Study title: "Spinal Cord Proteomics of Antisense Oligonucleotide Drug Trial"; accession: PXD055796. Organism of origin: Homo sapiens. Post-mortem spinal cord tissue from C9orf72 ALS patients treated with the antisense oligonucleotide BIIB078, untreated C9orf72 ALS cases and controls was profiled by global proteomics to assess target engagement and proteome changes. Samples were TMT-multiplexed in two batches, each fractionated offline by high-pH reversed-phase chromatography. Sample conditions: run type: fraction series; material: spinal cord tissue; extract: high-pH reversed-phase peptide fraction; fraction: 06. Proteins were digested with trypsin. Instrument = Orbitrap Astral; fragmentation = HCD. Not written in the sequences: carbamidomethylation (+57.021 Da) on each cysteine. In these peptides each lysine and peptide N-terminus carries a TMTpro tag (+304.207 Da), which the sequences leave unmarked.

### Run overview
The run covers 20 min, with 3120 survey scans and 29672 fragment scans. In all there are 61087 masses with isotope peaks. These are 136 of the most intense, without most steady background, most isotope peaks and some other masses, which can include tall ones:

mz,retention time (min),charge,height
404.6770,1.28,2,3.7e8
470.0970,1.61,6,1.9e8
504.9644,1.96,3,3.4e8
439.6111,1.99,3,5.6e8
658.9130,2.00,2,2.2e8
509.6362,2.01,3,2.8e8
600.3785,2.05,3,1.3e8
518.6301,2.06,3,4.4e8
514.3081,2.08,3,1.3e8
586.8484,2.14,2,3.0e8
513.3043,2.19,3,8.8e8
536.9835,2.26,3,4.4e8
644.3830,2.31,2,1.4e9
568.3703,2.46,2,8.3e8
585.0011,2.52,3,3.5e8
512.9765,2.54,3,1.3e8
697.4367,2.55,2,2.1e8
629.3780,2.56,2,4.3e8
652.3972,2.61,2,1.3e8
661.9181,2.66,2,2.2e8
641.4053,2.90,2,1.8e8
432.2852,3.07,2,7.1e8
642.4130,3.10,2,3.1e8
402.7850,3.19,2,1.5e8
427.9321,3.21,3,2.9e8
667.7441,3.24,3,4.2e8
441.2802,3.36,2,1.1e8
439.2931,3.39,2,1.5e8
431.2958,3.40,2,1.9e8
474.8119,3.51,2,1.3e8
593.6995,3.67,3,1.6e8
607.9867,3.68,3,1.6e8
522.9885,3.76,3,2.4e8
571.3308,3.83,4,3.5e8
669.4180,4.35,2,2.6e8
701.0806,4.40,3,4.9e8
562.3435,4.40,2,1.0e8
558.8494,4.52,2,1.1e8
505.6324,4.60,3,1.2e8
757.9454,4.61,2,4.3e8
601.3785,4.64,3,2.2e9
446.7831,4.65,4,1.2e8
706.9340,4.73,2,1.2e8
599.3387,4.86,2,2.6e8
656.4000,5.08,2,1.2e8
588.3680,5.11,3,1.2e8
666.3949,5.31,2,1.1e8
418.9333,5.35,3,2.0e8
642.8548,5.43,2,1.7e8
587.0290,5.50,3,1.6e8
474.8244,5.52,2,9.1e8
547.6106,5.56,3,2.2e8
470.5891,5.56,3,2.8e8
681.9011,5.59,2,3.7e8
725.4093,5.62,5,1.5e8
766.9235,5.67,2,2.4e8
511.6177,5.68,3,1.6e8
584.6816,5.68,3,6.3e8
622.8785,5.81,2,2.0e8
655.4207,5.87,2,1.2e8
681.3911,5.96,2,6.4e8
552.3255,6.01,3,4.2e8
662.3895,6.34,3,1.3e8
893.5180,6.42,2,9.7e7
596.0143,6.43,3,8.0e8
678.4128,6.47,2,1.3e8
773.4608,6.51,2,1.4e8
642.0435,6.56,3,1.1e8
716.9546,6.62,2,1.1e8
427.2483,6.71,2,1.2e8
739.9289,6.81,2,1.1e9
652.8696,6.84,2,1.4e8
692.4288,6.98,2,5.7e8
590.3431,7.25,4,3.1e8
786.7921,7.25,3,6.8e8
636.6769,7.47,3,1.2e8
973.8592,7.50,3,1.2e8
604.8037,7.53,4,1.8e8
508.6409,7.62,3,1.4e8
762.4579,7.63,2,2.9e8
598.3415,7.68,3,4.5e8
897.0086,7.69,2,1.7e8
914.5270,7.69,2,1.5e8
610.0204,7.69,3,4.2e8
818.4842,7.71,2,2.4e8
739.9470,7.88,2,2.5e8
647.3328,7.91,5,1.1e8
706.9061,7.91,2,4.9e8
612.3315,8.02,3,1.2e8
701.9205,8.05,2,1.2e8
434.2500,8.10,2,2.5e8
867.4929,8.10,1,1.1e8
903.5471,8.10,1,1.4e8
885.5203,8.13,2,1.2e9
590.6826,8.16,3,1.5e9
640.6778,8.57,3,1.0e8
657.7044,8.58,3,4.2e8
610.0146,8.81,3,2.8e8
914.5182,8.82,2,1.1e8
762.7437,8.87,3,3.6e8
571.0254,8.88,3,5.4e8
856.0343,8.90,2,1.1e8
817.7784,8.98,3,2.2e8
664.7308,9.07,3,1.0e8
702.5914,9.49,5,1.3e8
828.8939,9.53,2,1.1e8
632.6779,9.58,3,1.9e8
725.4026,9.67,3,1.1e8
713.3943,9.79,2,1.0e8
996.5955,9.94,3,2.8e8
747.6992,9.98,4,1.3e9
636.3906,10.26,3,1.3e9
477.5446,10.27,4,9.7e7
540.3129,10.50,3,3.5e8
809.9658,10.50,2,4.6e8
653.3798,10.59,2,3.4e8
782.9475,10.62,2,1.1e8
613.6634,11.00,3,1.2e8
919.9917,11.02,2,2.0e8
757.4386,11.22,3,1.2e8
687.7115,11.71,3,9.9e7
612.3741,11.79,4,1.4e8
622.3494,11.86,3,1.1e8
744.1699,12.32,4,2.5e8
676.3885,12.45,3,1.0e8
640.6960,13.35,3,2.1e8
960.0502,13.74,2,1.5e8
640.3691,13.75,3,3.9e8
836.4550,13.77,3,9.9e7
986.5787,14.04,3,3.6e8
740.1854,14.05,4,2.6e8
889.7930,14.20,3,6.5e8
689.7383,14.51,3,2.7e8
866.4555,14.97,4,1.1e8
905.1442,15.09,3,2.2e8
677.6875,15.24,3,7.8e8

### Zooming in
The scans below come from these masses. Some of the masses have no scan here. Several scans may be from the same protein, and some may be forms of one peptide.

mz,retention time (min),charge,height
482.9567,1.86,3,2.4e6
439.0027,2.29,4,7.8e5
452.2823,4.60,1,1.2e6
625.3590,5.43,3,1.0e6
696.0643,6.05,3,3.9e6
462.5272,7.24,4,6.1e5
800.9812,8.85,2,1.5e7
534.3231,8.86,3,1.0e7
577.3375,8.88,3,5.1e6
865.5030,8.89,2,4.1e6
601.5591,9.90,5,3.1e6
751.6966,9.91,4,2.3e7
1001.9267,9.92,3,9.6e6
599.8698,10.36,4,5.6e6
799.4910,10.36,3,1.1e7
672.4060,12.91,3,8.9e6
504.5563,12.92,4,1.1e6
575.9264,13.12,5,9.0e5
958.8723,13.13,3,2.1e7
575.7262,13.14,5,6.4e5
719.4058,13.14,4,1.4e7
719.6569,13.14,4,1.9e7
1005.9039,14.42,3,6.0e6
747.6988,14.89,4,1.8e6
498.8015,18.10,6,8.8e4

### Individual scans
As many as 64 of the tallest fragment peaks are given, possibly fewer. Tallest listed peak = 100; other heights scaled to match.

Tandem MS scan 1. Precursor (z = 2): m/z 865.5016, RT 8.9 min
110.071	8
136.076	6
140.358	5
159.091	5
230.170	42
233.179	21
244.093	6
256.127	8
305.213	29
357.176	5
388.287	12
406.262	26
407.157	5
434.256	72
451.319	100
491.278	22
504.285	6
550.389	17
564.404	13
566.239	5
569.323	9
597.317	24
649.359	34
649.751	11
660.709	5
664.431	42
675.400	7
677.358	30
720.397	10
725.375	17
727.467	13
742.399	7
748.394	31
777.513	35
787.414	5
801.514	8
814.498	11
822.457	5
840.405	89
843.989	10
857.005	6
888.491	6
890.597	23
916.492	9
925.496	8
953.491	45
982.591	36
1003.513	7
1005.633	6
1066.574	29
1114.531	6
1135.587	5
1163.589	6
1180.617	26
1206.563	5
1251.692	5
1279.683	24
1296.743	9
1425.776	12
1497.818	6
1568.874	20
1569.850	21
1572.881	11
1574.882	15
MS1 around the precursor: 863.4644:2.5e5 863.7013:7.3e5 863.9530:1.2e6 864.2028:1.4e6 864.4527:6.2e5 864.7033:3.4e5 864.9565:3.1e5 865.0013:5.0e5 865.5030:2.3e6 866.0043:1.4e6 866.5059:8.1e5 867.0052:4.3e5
Possible peptides:
- EYQDLLNVK (firm, 99%)
From: Glial fibrillary acidic protein (GFAP, P14136) (or a close relative)
Peaks accounted for: y1 451.32, b4 840.41, b1 434.26, b5 953.49, y3 664.43, y4 777.51, b6 1066.57, intact tag 305.21, b7 1180.62, a1 406.26, b2 597.32, b8 1279.68, y5 890.60, y2 550.39, b3 725.38, a2 569.32, y8 1296.74, a5 925.50, y6 1005.63, QD internal 244.09, b7-NH3 1163.59, Y immonium 136.08, a8 1251.69, QDL internal 357.18, YQD internal 407.16

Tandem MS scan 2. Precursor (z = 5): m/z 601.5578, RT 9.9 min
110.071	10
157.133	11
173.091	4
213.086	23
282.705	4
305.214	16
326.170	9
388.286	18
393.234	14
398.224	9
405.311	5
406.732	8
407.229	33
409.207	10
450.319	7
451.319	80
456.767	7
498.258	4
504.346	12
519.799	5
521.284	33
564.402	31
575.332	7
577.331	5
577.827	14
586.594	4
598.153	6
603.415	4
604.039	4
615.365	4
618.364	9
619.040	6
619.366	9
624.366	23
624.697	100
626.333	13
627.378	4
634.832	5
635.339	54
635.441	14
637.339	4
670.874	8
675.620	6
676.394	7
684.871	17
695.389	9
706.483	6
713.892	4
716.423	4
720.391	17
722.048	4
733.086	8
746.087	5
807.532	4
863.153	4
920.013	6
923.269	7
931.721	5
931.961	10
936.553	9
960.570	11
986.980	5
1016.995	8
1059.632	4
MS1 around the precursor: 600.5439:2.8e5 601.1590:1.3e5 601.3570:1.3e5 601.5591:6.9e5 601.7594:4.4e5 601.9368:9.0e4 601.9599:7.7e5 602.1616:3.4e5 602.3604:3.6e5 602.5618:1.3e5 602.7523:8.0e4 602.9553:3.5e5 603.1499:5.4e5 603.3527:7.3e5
Possible peptides: no reliable match

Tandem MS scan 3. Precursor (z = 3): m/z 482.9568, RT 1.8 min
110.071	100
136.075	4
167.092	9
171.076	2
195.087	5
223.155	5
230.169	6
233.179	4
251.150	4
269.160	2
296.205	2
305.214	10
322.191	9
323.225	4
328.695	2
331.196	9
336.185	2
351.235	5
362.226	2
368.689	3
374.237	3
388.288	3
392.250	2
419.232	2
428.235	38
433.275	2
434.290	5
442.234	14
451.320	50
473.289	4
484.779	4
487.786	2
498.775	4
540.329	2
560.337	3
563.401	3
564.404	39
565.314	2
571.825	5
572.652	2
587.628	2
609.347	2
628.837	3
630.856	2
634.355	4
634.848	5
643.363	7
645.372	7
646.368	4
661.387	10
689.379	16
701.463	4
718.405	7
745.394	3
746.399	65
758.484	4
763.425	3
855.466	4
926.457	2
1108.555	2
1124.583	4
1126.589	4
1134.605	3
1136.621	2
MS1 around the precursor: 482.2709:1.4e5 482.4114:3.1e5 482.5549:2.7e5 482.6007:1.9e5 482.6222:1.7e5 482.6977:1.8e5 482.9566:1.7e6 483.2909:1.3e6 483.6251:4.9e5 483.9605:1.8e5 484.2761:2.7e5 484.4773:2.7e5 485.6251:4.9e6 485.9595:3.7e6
Possible peptides:
- S(-h2o)VSEGHLK (tentative, 40%)
- SVS(-h2o)EGHLK (speculative, 30%)
- SVSE(-h2o)GHLK (speculative, 15%)
- another sequence or form (speculative, 15%)
The fragments leave the site open.
From: Glial fibrillary acidic protein (GFAP, P14136)
Peaks accounted for, taking the likeliest candidate: H immonium 110.07, b5 746.40, y1 451.32, y2 564.40, b4 689.38, b6 2+ 442.23, intact tag 305.21, a4 661.39, GH-CO internal 167.09, a5 718.41, y3 2+ 351.24, GH internal 195.09, HL-CO internal 223.16, y1-NH3 434.29, y4 758.48, HL internal 251.15, b7 2+ 498.78, y3 701.46, b3 560.34, b1 374.24, y6 2+ 487.79

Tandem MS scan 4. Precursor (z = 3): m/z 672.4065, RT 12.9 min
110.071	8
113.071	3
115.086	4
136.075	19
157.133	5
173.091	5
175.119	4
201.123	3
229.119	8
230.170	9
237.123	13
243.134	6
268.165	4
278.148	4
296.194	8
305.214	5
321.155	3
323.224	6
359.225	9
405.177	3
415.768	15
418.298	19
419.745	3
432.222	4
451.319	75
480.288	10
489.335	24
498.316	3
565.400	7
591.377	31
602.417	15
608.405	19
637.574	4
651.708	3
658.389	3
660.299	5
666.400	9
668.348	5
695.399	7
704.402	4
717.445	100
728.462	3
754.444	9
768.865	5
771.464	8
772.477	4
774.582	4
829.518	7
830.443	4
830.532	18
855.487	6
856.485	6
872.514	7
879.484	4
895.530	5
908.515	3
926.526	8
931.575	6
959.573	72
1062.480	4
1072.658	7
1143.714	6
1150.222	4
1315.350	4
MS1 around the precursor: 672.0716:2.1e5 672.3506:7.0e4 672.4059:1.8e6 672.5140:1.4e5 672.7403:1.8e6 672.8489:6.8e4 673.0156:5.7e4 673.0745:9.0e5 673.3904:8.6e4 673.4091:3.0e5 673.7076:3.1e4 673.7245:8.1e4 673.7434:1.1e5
Possible peptides:
- LALDIEIATYR(cit)K (good, 90%)
From: Glial fibrillary acidic protein (GFAP, P14136) (or a close relative)
Peaks accounted for: b4 717.45, y1 451.32, b6 959.57, y2-NH3 591.38, b2 489.34, b1 418.30, y2 608.41, Y immonium 136.08, b5 830.53, b3 602.42, parent-H2O 3+ 666.40, y3-NH3 754.44, y2-NH3 2+ 296.19, y5-NH3 926.53, LD internal 229.12, y3 771.46, y4 872.51, b7 1072.66, y4-NH3 isotope 856.49, IE internal 243.13, y4-NH3 855.49, a6 931.58, intact tag 305.21, AT internal 173.09, LD-CO internal 201.12, YR(cit) internal 321.16

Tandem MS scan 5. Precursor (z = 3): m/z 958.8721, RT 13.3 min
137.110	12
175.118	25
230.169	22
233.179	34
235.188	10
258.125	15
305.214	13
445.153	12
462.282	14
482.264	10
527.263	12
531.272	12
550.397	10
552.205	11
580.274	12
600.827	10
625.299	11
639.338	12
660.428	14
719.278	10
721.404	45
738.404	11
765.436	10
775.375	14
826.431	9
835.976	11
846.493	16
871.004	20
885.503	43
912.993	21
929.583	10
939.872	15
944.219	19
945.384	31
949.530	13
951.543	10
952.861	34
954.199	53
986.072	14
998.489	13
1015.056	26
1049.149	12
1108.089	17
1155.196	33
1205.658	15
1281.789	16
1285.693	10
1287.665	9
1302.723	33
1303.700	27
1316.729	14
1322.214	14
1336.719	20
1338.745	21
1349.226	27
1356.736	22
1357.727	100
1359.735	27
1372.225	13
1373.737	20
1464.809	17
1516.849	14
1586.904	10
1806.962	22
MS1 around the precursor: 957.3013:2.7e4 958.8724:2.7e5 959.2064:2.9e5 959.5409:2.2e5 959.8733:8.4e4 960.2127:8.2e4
Possible peptides:
- LLEGEENRITIPVQTFSNLQIR (good, 90%)
From: Glial fibrillary acidic protein (GFAP, P14136)
Peaks accounted for: b10-H2O 2+ 721.40, parent-H2O 3+ 952.86, y11 1302.72, y17 2+ 1015.06, y1 175.12, y19 2+ 1108.09, b5 846.49, y10 1205.66, y13 1516.85, b3 660.43, intact tag 305.21, EGEE internal 445.15, y11-NH3 1285.69

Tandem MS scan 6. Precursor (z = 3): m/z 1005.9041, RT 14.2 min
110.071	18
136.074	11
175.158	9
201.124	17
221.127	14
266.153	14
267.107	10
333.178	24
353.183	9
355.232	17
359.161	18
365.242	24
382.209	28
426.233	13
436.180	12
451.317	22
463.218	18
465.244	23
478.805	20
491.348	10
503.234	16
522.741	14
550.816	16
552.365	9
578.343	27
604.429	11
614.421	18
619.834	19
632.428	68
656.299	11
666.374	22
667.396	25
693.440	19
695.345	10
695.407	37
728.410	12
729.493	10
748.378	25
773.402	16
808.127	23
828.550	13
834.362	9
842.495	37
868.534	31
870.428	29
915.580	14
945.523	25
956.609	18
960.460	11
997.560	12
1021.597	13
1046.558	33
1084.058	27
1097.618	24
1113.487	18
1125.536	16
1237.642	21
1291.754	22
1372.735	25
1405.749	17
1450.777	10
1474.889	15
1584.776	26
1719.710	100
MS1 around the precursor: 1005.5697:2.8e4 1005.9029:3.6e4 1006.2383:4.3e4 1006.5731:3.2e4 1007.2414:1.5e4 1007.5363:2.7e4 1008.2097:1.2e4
Possible peptides:
- ITIPVQTFSN(deam)LQIRETSLDTK as its M+2 isotope (tentative, 50%)
- ITIPVQTFSNLQ(deam)IRETSLDTK as its M+2 isotope (speculative, 25%)
- ITIPVQTFSNLQIRETSLDTK as its M+3 isotope (speculative, 10%)
Either deamidation, or the instrument picked a heavier isotope.
From: Glial fibrillary acidic protein (GFAP, P14136)
Peaks accounted for, taking the likeliest candidate: b3 632.43, y3 667.40, y7 1097.62, b9 1291.75, y1 451.32, b6 956.61, b3-H2O 614.42, b5 828.55, a3 604.43, b4 729.49, a2 491.35, y2 552.37

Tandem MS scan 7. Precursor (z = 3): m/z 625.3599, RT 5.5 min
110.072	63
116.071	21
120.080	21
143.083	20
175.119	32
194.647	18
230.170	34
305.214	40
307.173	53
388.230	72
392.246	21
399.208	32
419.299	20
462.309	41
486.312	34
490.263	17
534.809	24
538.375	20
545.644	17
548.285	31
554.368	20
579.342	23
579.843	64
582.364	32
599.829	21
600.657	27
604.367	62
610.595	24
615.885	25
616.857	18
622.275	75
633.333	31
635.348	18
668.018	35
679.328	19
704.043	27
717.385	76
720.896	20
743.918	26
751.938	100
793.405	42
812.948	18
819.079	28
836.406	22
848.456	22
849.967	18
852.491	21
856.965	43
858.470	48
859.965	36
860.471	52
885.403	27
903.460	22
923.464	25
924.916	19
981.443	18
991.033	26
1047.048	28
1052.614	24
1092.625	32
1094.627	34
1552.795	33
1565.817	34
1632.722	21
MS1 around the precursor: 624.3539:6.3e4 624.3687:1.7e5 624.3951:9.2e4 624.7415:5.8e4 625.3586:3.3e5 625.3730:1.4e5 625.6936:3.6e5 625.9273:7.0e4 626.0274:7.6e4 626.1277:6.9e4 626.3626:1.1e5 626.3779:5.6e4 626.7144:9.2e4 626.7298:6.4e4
Possible peptides:
- SKFADLTDAAAR (good, 90%)
From: Glial fibrillary acidic protein (GFAP, P14136)
Peaks accounted for: y7 717.39, y4 388.23, intact tag 305.21, b3 2+ 486.31, y1 175.12, b8 2+ 743.92, b5 2+ 579.34, y9 903.46, F immonium 120.08, b1 392.25

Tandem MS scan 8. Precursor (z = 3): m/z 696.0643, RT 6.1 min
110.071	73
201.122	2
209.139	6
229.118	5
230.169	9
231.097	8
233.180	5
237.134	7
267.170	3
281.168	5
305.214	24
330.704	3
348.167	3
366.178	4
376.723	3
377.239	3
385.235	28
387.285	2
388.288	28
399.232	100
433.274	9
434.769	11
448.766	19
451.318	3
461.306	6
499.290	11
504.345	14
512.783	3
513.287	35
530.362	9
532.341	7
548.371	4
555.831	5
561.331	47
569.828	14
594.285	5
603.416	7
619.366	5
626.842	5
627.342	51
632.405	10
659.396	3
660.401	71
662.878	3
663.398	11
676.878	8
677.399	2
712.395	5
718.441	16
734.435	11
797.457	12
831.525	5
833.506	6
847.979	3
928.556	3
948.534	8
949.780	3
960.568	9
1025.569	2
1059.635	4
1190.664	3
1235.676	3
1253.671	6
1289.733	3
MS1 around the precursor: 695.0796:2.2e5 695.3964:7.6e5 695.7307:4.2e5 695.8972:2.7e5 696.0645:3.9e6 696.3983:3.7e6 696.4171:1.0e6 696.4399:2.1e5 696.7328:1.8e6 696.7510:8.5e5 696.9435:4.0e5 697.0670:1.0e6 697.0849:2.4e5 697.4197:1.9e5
Possible peptides:
- QQVHVELDVAKPD (firm, 99%)
From: Glial fibrillary acidic protein (GFAP, P14136)
Peaks accounted for: b4 2+ 399.23, H immonium 110.07, b3 660.40, b8 2+ 627.34, b2 561.33, b6 2+ 513.29, intact tag 305.21, b5 2+ 448.77, DVAK internal 718.44, AK internal 504.35, b7 2+ 569.83, b4 797.46, y3 663.40, y4 734.44, a3 632.41, KP internal 530.36, b1 433.27, y6 948.53, y2 231.10, b9 2+ 676.88, VH internal 237.13, VAK internal 603.42, VH-CO internal 209.14, y5 833.51, b8 1253.67, b10 2+ 712.40, VE internal 229.12, HVE internal 366.18, b11 2+ 928.56, b8-H2O 1235.68, y8 1190.66, y9 1289.73, HVE-H2O internal 348.17, VE-CO internal 201.12, b6 1025.57

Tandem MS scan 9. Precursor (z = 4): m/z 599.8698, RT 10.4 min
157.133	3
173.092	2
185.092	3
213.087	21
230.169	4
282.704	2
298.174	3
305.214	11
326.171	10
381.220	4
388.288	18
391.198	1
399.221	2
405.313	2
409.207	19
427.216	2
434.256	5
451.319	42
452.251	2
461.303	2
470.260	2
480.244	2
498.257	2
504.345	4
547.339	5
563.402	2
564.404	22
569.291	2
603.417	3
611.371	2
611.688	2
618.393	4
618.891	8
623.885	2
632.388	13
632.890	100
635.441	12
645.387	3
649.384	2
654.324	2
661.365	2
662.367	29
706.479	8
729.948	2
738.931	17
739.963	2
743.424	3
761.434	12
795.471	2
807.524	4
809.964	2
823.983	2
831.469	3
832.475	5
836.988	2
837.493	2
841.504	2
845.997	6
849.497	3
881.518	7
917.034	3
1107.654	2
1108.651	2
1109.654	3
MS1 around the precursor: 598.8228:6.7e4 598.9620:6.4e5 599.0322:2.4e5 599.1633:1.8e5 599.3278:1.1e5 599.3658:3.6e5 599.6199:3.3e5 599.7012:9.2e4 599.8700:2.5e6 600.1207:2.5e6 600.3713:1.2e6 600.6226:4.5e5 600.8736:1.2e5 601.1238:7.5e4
Possible peptides:
- ELDVAKPDLTAALK (firm, 99%)
From: Glial fibrillary acidic protein (GFAP, P14136)
Peaks accounted for: b6 2+ 632.89, y1 451.32, b3 662.37, y2 564.40, PD internal 213.09, b8 2+ 738.93, y3 635.44, b4 761.43, intact tag 305.21, PDL internal 326.17, y4 706.48, b11 2+ 881.52, b10 2+ 846.00, b1 434.26, b5 832.48, b2 547.34, y5 807.52, AK internal 504.35, PD-CO internal 185.09, b12 2+ 917.03, VAK internal 603.42, KPD internal 645.39, b4-H2O 743.42, y2 2+ 282.70, TA internal 173.09, b9 2+ 795.47, b10-H2O 2+ isotope 837.49, b6-H2O 2+ 623.89, LDVA internal 399.22, PDLTAA internal 569.29, PDLT internal 427.22, PDLTA internal 498.26, b10-H2O 2+ 836.99

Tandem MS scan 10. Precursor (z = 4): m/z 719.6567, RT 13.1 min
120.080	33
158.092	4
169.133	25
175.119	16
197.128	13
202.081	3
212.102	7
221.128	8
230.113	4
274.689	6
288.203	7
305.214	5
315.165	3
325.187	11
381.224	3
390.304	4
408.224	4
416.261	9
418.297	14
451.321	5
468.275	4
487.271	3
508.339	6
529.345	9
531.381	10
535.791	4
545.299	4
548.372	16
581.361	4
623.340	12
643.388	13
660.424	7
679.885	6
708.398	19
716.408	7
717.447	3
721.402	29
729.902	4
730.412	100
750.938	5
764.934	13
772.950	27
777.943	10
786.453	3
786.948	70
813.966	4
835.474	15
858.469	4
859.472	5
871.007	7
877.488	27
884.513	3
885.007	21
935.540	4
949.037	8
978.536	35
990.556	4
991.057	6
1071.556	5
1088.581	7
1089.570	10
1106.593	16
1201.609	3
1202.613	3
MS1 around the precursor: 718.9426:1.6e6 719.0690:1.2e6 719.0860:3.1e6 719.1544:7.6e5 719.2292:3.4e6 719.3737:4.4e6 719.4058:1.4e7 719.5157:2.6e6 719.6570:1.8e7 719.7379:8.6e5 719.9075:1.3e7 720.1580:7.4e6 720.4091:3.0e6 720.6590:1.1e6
Possible peptides:
- LLEGEENRITIPVQTFSNLQIR as its M+1 isotope (firm, 99%)
From: Glial fibrillary acidic protein (GFAP, P14136)
Peaks accounted for: b11 2+ 786.95, y8 978.54, F immonium 120.08, b10-H2O 2+ 721.40, y7 877.49, PV-CO internal 169.13, b13 2+ 885.01, y12 2+ 708.40, y1 175.12, y9 1106.59, b12 2+ 835.47, b1 418.30, PV internal 197.13, y5 643.39, b8 2+ 623.34, PVQ internal 325.19, b2 531.38, b11-H2O 2+ 777.94, b7 1089.57, y4 529.35, y3 416.26, b14 2+ 949.04, b3 660.42, y9-H2O 1088.58, QT-H2O internal 212.10, y2 288.20, b9 2+ 679.89, b15-H2O 2+ isotope 991.06, y7-H2O 859.47, b7-H2O 1071.56, intact tag 305.21, b15-H2O 2+ 990.56, a1 390.30, y1-NH3 158.09, QT internal 230.11, SN internal 202.08, SNL internal 315.17, b4 717.45, y15-H2O 2+ 884.51

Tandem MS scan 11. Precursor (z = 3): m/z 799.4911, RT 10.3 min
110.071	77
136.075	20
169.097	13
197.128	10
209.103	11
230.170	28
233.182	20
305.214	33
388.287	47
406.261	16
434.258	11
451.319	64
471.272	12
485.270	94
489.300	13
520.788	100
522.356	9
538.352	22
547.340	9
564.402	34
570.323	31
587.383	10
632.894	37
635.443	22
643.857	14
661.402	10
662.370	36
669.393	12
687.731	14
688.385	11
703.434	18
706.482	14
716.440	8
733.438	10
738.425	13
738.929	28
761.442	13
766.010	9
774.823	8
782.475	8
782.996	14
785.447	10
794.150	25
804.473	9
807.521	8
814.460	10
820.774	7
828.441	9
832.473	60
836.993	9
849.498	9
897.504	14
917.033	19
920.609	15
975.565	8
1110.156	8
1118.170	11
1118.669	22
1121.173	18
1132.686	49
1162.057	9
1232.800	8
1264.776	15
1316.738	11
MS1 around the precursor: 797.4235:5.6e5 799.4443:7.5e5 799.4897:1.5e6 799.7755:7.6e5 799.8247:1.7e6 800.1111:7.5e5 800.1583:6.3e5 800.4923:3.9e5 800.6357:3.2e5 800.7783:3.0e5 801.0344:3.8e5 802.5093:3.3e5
Same neutral mass as scan 9, in a different charge state and at about the same time. The peaks in common include scan 9's b6 2+, b8 2+, b12 2+, y1, y2, y3, y4 and y5.
Possible peptides:
- ELDVAKPDLTAALK (firm, 99%)
From: Glial fibrillary acidic protein (GFAP, P14136)
Peaks accounted for: y1 451.32, b5 832.47, y8 1132.69, b6 2+ 632.89, b3 662.37, y2 564.40, intact tag 305.21, b8 2+ 738.93, y3 635.44, b12 2+ 917.03, a1 406.26, y6 920.61, b6 1264.78, y9 2+ 783.00, y4 706.48, b4 761.44, b1 434.26, b5-H2O 814.46, a4 733.44, a5 804.47, b2 547.34, b10-H2O 2+ 836.99, y5 807.52

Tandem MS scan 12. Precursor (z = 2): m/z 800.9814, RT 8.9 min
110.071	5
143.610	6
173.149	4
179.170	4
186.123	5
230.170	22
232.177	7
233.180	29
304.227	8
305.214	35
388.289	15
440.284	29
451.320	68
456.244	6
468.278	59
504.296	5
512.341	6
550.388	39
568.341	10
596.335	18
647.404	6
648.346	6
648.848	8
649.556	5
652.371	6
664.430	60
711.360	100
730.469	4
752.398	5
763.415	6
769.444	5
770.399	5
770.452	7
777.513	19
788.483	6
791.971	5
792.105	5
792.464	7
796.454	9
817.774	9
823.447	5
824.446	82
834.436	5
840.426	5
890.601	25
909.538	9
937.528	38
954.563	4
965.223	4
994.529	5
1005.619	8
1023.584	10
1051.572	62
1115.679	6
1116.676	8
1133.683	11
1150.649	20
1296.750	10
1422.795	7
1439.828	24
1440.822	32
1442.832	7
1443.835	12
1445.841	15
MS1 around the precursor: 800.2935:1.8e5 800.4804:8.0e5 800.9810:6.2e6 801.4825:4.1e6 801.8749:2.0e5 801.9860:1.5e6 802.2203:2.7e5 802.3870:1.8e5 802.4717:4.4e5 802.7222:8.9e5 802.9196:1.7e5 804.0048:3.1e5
Against scan 1, the neutral mass is about 129.04 Da lighter. The two peak together, so the shorter may have broken off the longer in the ion source. Shared peaks include that scan's y1, y2, y3, y4, y5 and y6. Shifted by that mass: that scan's b2 to 468.28 (b1 here), b3 to 596.34 (b2 here), b4 to 711.36 (b3 here), b5 to 824.45 (b4 here), b6 to 937.53 (b5 here).
Possible peptides:
- YQDLLNVK (firm, 99%)
From: Glial fibrillary acidic protein (GFAP, P14136) (or a close relative)
Peaks accounted for: b3 711.36, b4 824.45, y1 451.32, b6 1051.57, y3 664.43, b1 468.28, y2 550.39, b5 937.53, intact tag 305.21, a1 440.28, y5 890.60, b7 1150.65, y4 777.51, b2 596.34, y7 1133.68, a6 1023.58, a2 568.34, a5 909.54, a4 796.45, y6 1005.62, y7-H2O isotope 1116.68, parent-NH3 2+ 792.46, y3-NH3 647.40, DLLN internal 456.24, y7-H2O 1115.68, parent-H2O 2+ 791.97

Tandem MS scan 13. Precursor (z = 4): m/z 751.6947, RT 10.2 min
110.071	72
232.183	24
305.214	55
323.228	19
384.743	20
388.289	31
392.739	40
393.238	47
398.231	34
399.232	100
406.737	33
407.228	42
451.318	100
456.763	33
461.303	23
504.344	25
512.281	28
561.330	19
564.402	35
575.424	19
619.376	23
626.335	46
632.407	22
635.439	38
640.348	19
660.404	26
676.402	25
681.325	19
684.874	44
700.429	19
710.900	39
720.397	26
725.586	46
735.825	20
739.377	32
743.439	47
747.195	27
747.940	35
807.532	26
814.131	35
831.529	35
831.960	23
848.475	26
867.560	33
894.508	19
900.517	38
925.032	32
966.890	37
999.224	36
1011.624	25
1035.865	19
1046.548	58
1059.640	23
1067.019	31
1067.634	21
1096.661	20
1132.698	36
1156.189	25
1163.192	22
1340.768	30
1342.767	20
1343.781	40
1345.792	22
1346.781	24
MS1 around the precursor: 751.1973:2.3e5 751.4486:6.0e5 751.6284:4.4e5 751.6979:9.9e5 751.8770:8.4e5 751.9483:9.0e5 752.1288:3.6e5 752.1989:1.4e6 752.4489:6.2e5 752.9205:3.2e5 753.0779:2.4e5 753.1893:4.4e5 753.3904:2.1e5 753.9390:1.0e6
Compared with scan 11, the neutral mass is about 607.30 Da heavier. Recurring here: that scan's y1, y2, y3, y5 and y8.
Possible peptides:
- QQVH(ox)VELDVAKPDLTAALK (fair, 70%)
- another sequence or form (speculative, 30%)
From: Glial fibrillary acidic protein (GFAP, P14136), if the peptide is right
Peaks accounted for: y1 451.32, H immonium 110.07, intact tag 305.21, b8-H2O 2+ 626.34, b9 2+ 684.87, b4 2+ 407.23, y3 635.44, y8 1132.70, b17 3+ 814.13, y2 564.40, b4-H2O 2+ 398.23, b5 2+ 456.76, b6-H2O 2+ 512.28, parent-H2O 4+ 747.20, b10 2+ 720.40, y5 807.53, b3 660.40, a3 632.41, b5-H2O 894.51, b2 561.33

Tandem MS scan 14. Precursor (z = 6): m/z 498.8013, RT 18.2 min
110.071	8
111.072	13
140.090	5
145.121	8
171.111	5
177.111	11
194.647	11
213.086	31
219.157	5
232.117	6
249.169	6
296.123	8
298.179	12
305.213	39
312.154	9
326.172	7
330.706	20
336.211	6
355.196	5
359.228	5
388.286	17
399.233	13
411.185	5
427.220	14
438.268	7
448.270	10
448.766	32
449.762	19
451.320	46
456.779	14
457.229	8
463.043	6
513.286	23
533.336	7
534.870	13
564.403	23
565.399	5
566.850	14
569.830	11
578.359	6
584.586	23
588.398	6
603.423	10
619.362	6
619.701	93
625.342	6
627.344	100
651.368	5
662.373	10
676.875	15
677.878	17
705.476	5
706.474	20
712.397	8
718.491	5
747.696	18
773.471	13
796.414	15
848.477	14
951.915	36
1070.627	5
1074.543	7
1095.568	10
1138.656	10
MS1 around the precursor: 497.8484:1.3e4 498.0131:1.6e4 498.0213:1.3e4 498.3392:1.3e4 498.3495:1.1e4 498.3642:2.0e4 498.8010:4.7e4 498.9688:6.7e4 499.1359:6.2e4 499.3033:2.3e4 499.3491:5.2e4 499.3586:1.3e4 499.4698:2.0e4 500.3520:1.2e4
Against scan 11, the neutral mass is about 591.31 Da heavier. The peaks in common include scan 11's y1, y2 and y4. Moved by the same mass: that scan's b2 to 1138.66 (b7 here).
Possible peptides:
- QQVHVELDVAKPDLTAALK (firm, 99%)
From: Glial fibrillary acidic protein (GFAP, P14136)
Peaks accounted for: b8 2+ 627.34, y1 451.32, intact tag 305.21, b5 2+ 448.77, y2 564.40, b6 2+ 513.29, y4 706.47, parent 4+ 747.70, b9 2+ 676.88, y8 2+ 566.85, PDLT internal 427.22, b4 2+ 399.23, b7 2+ 569.83, b7 1138.66, b10 2+ 712.40, H immonium 110.07, VELD internal 457.23, a2 533.34, PDL internal 326.17, b11 3+ 619.36

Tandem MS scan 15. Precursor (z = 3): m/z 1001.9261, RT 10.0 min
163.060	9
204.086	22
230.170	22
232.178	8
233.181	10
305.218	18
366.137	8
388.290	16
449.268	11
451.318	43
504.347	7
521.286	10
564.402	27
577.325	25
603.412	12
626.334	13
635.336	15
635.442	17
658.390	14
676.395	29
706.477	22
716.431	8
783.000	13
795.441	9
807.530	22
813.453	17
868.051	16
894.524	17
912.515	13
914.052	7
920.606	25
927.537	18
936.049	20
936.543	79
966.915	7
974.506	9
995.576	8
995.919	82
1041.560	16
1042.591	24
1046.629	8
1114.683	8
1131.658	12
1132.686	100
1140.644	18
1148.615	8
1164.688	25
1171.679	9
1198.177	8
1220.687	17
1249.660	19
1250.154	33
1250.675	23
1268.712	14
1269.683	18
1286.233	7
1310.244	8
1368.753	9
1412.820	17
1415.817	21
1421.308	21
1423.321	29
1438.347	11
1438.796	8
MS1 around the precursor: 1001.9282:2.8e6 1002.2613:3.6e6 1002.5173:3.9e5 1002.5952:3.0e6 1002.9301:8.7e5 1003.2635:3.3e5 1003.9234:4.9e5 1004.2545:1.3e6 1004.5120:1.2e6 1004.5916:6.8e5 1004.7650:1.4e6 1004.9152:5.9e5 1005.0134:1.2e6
Possible peptides: unassigned

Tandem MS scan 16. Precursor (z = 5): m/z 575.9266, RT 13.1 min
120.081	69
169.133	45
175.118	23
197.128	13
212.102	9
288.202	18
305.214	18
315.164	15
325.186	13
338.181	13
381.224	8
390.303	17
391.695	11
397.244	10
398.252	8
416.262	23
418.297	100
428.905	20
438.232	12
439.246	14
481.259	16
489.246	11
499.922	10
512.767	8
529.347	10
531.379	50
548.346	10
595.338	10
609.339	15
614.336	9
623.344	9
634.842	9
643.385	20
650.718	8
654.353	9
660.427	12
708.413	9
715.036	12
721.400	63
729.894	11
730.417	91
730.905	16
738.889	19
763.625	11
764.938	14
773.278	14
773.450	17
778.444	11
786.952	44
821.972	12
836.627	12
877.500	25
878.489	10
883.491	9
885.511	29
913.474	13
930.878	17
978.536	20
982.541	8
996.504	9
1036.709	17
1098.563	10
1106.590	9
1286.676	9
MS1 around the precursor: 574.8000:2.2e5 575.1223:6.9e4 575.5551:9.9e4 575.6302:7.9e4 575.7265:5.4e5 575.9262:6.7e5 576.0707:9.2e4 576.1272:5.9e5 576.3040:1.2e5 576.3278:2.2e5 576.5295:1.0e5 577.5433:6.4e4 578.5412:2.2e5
Possible peptides:
- LLEGEENRITIPVQTFSNLQIR as its M+1 isotope (firm, 99%)
From: Glial fibrillary acidic protein (GFAP, P14136)
Peaks accounted for: b1 418.30, y6 730.42, F immonium 120.08, b10-H2O 2+ 721.40, b2 531.38, PV-CO internal 169.13, b11 2+ 786.95, y7 877.50, y1 175.12, y3 416.26, y8 978.54, y5 643.39, intact tag 305.21, y2 288.20, a1 390.30, y8-NH3 2+ 481.26, SNL internal 315.16, y7 2+ 439.25, PVQ internal 325.19, PV internal 197.13, b3 660.43, b11-NH3 2+ 778.44, y4 529.35, y9 1106.59, b8-H2O 2+ 614.34, b8 2+ 623.34, y12 2+ 708.41, y3-H2O 398.25

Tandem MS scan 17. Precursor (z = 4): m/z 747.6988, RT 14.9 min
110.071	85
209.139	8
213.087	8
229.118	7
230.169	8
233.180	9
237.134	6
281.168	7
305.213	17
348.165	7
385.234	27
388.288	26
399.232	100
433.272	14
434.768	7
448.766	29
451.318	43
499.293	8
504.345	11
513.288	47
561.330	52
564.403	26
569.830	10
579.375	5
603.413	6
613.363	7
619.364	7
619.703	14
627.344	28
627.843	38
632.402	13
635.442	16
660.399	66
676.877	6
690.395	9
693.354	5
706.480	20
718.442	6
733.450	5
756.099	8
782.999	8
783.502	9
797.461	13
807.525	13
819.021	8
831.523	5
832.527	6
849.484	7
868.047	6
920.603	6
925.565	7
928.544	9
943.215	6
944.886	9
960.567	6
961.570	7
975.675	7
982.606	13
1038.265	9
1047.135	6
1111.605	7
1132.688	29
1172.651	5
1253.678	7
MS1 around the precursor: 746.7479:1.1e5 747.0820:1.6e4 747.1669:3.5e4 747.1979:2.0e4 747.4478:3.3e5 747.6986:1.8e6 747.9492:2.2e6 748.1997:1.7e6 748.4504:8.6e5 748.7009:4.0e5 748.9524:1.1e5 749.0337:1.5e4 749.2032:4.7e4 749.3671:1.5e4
The same neutral mass as scan 14, at another charge, but 3 min earlier. Recurring here: scan 14's b6 2+, b7 2+, b8 2+, b9 2+, b11 3+, y1, y2 and y4.
Possible peptides:
- QQVHVELDVAKPDLTAALK (firm, 99%)
From: Glial fibrillary acidic protein (GFAP, P14136)
Peaks accounted for: b4 2+ 399.23, H immonium 110.07, b3 660.40, b2 561.33, b6 2+ 513.29, y1 451.32, b8 2+ isotope 627.84, y8 1132.69, b5 2+ 448.77, b8 2+ 627.34, y2 564.40, y4 706.48, intact tag 305.21, y3 635.44, b1 433.27, b11 3+ isotope 619.70, a3 632.40, b4 797.46, y5 807.53, AK internal 504.35, b7 2+ 569.83, b11 2+ 928.54, y9 2+ isotope 783.50, y9 2+ 783.00, VH-CO internal 209.14, PD internal 213.09, b8 1253.68, y12 2+ 925.57, b11 3+ 619.36, VE internal 229.12, y6 920.60, DVAK internal 718.44, b9 2+ 676.88, VH internal 237.13, y11 2+ 868.05, VAK internal 603.41

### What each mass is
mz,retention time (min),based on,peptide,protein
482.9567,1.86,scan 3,S(-h2o)VSEGHLK (site uncertain),GFAP
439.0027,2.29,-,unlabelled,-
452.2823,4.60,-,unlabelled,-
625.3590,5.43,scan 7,SKFADLTDAAAR,GFAP
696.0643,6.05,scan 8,QQVHVELDVAKPD,GFAP
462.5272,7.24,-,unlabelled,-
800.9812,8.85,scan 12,YQDLLNVK,GFAP (or a close relative)
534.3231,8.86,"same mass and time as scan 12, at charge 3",YQDLLNVK,GFAP (or a close relative)
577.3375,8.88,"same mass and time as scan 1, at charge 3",EYQDLLNVK,GFAP (or a close relative)
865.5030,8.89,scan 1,EYQDLLNVK,GFAP (or a close relative)
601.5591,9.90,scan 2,unlabelled,-
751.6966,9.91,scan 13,QQVH(ox)VELDVAKPDLTAALK (uncertain),"GFAP, if the peptide is right"
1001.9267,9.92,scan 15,unlabelled,-
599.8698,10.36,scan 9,ELDVAKPDLTAALK,GFAP
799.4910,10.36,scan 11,ELDVAKPDLTAALK,GFAP
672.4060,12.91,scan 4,LALDIEIATYR(cit)K,GFAP (or a close relative)
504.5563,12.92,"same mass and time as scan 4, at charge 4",LALDIEIATYR(cit)K,GFAP (or a close relative)
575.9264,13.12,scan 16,LLEGEENRITIPVQTFSNLQIR as its M+1 isotope,GFAP
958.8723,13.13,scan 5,LLEGEENRITIPVQTFSNLQIR,GFAP
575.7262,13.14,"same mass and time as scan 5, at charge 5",LLEGEENRITIPVQTFSNLQIR,GFAP
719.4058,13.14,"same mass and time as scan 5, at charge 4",LLEGEENRITIPVQTFSNLQIR,GFAP
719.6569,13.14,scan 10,LLEGEENRITIPVQTFSNLQIR as its M+1 isotope,GFAP
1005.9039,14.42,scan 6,ITIPVQTFSN(deam)LQIRETSLDTK as its M+2 isotope (uncertain),GFAP
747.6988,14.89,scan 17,QQVHVELDVAKPDLTAALK,GFAP
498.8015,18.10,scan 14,QQVHVELDVAKPDLTAALK,GFAP

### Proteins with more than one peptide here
- Scans 1, 3, 4, 5, 6, 7, 8, 9, 10, 11, 12, 14, 16 and 17: 10 peptides of Glial fibrillary acidic protein (GFAP, P14136). These scans cover residues 218-236, 259-270 and 348-405 of its 432 residues. 3 of the peptides could also come from a close relative. Scan 13 may belong here too.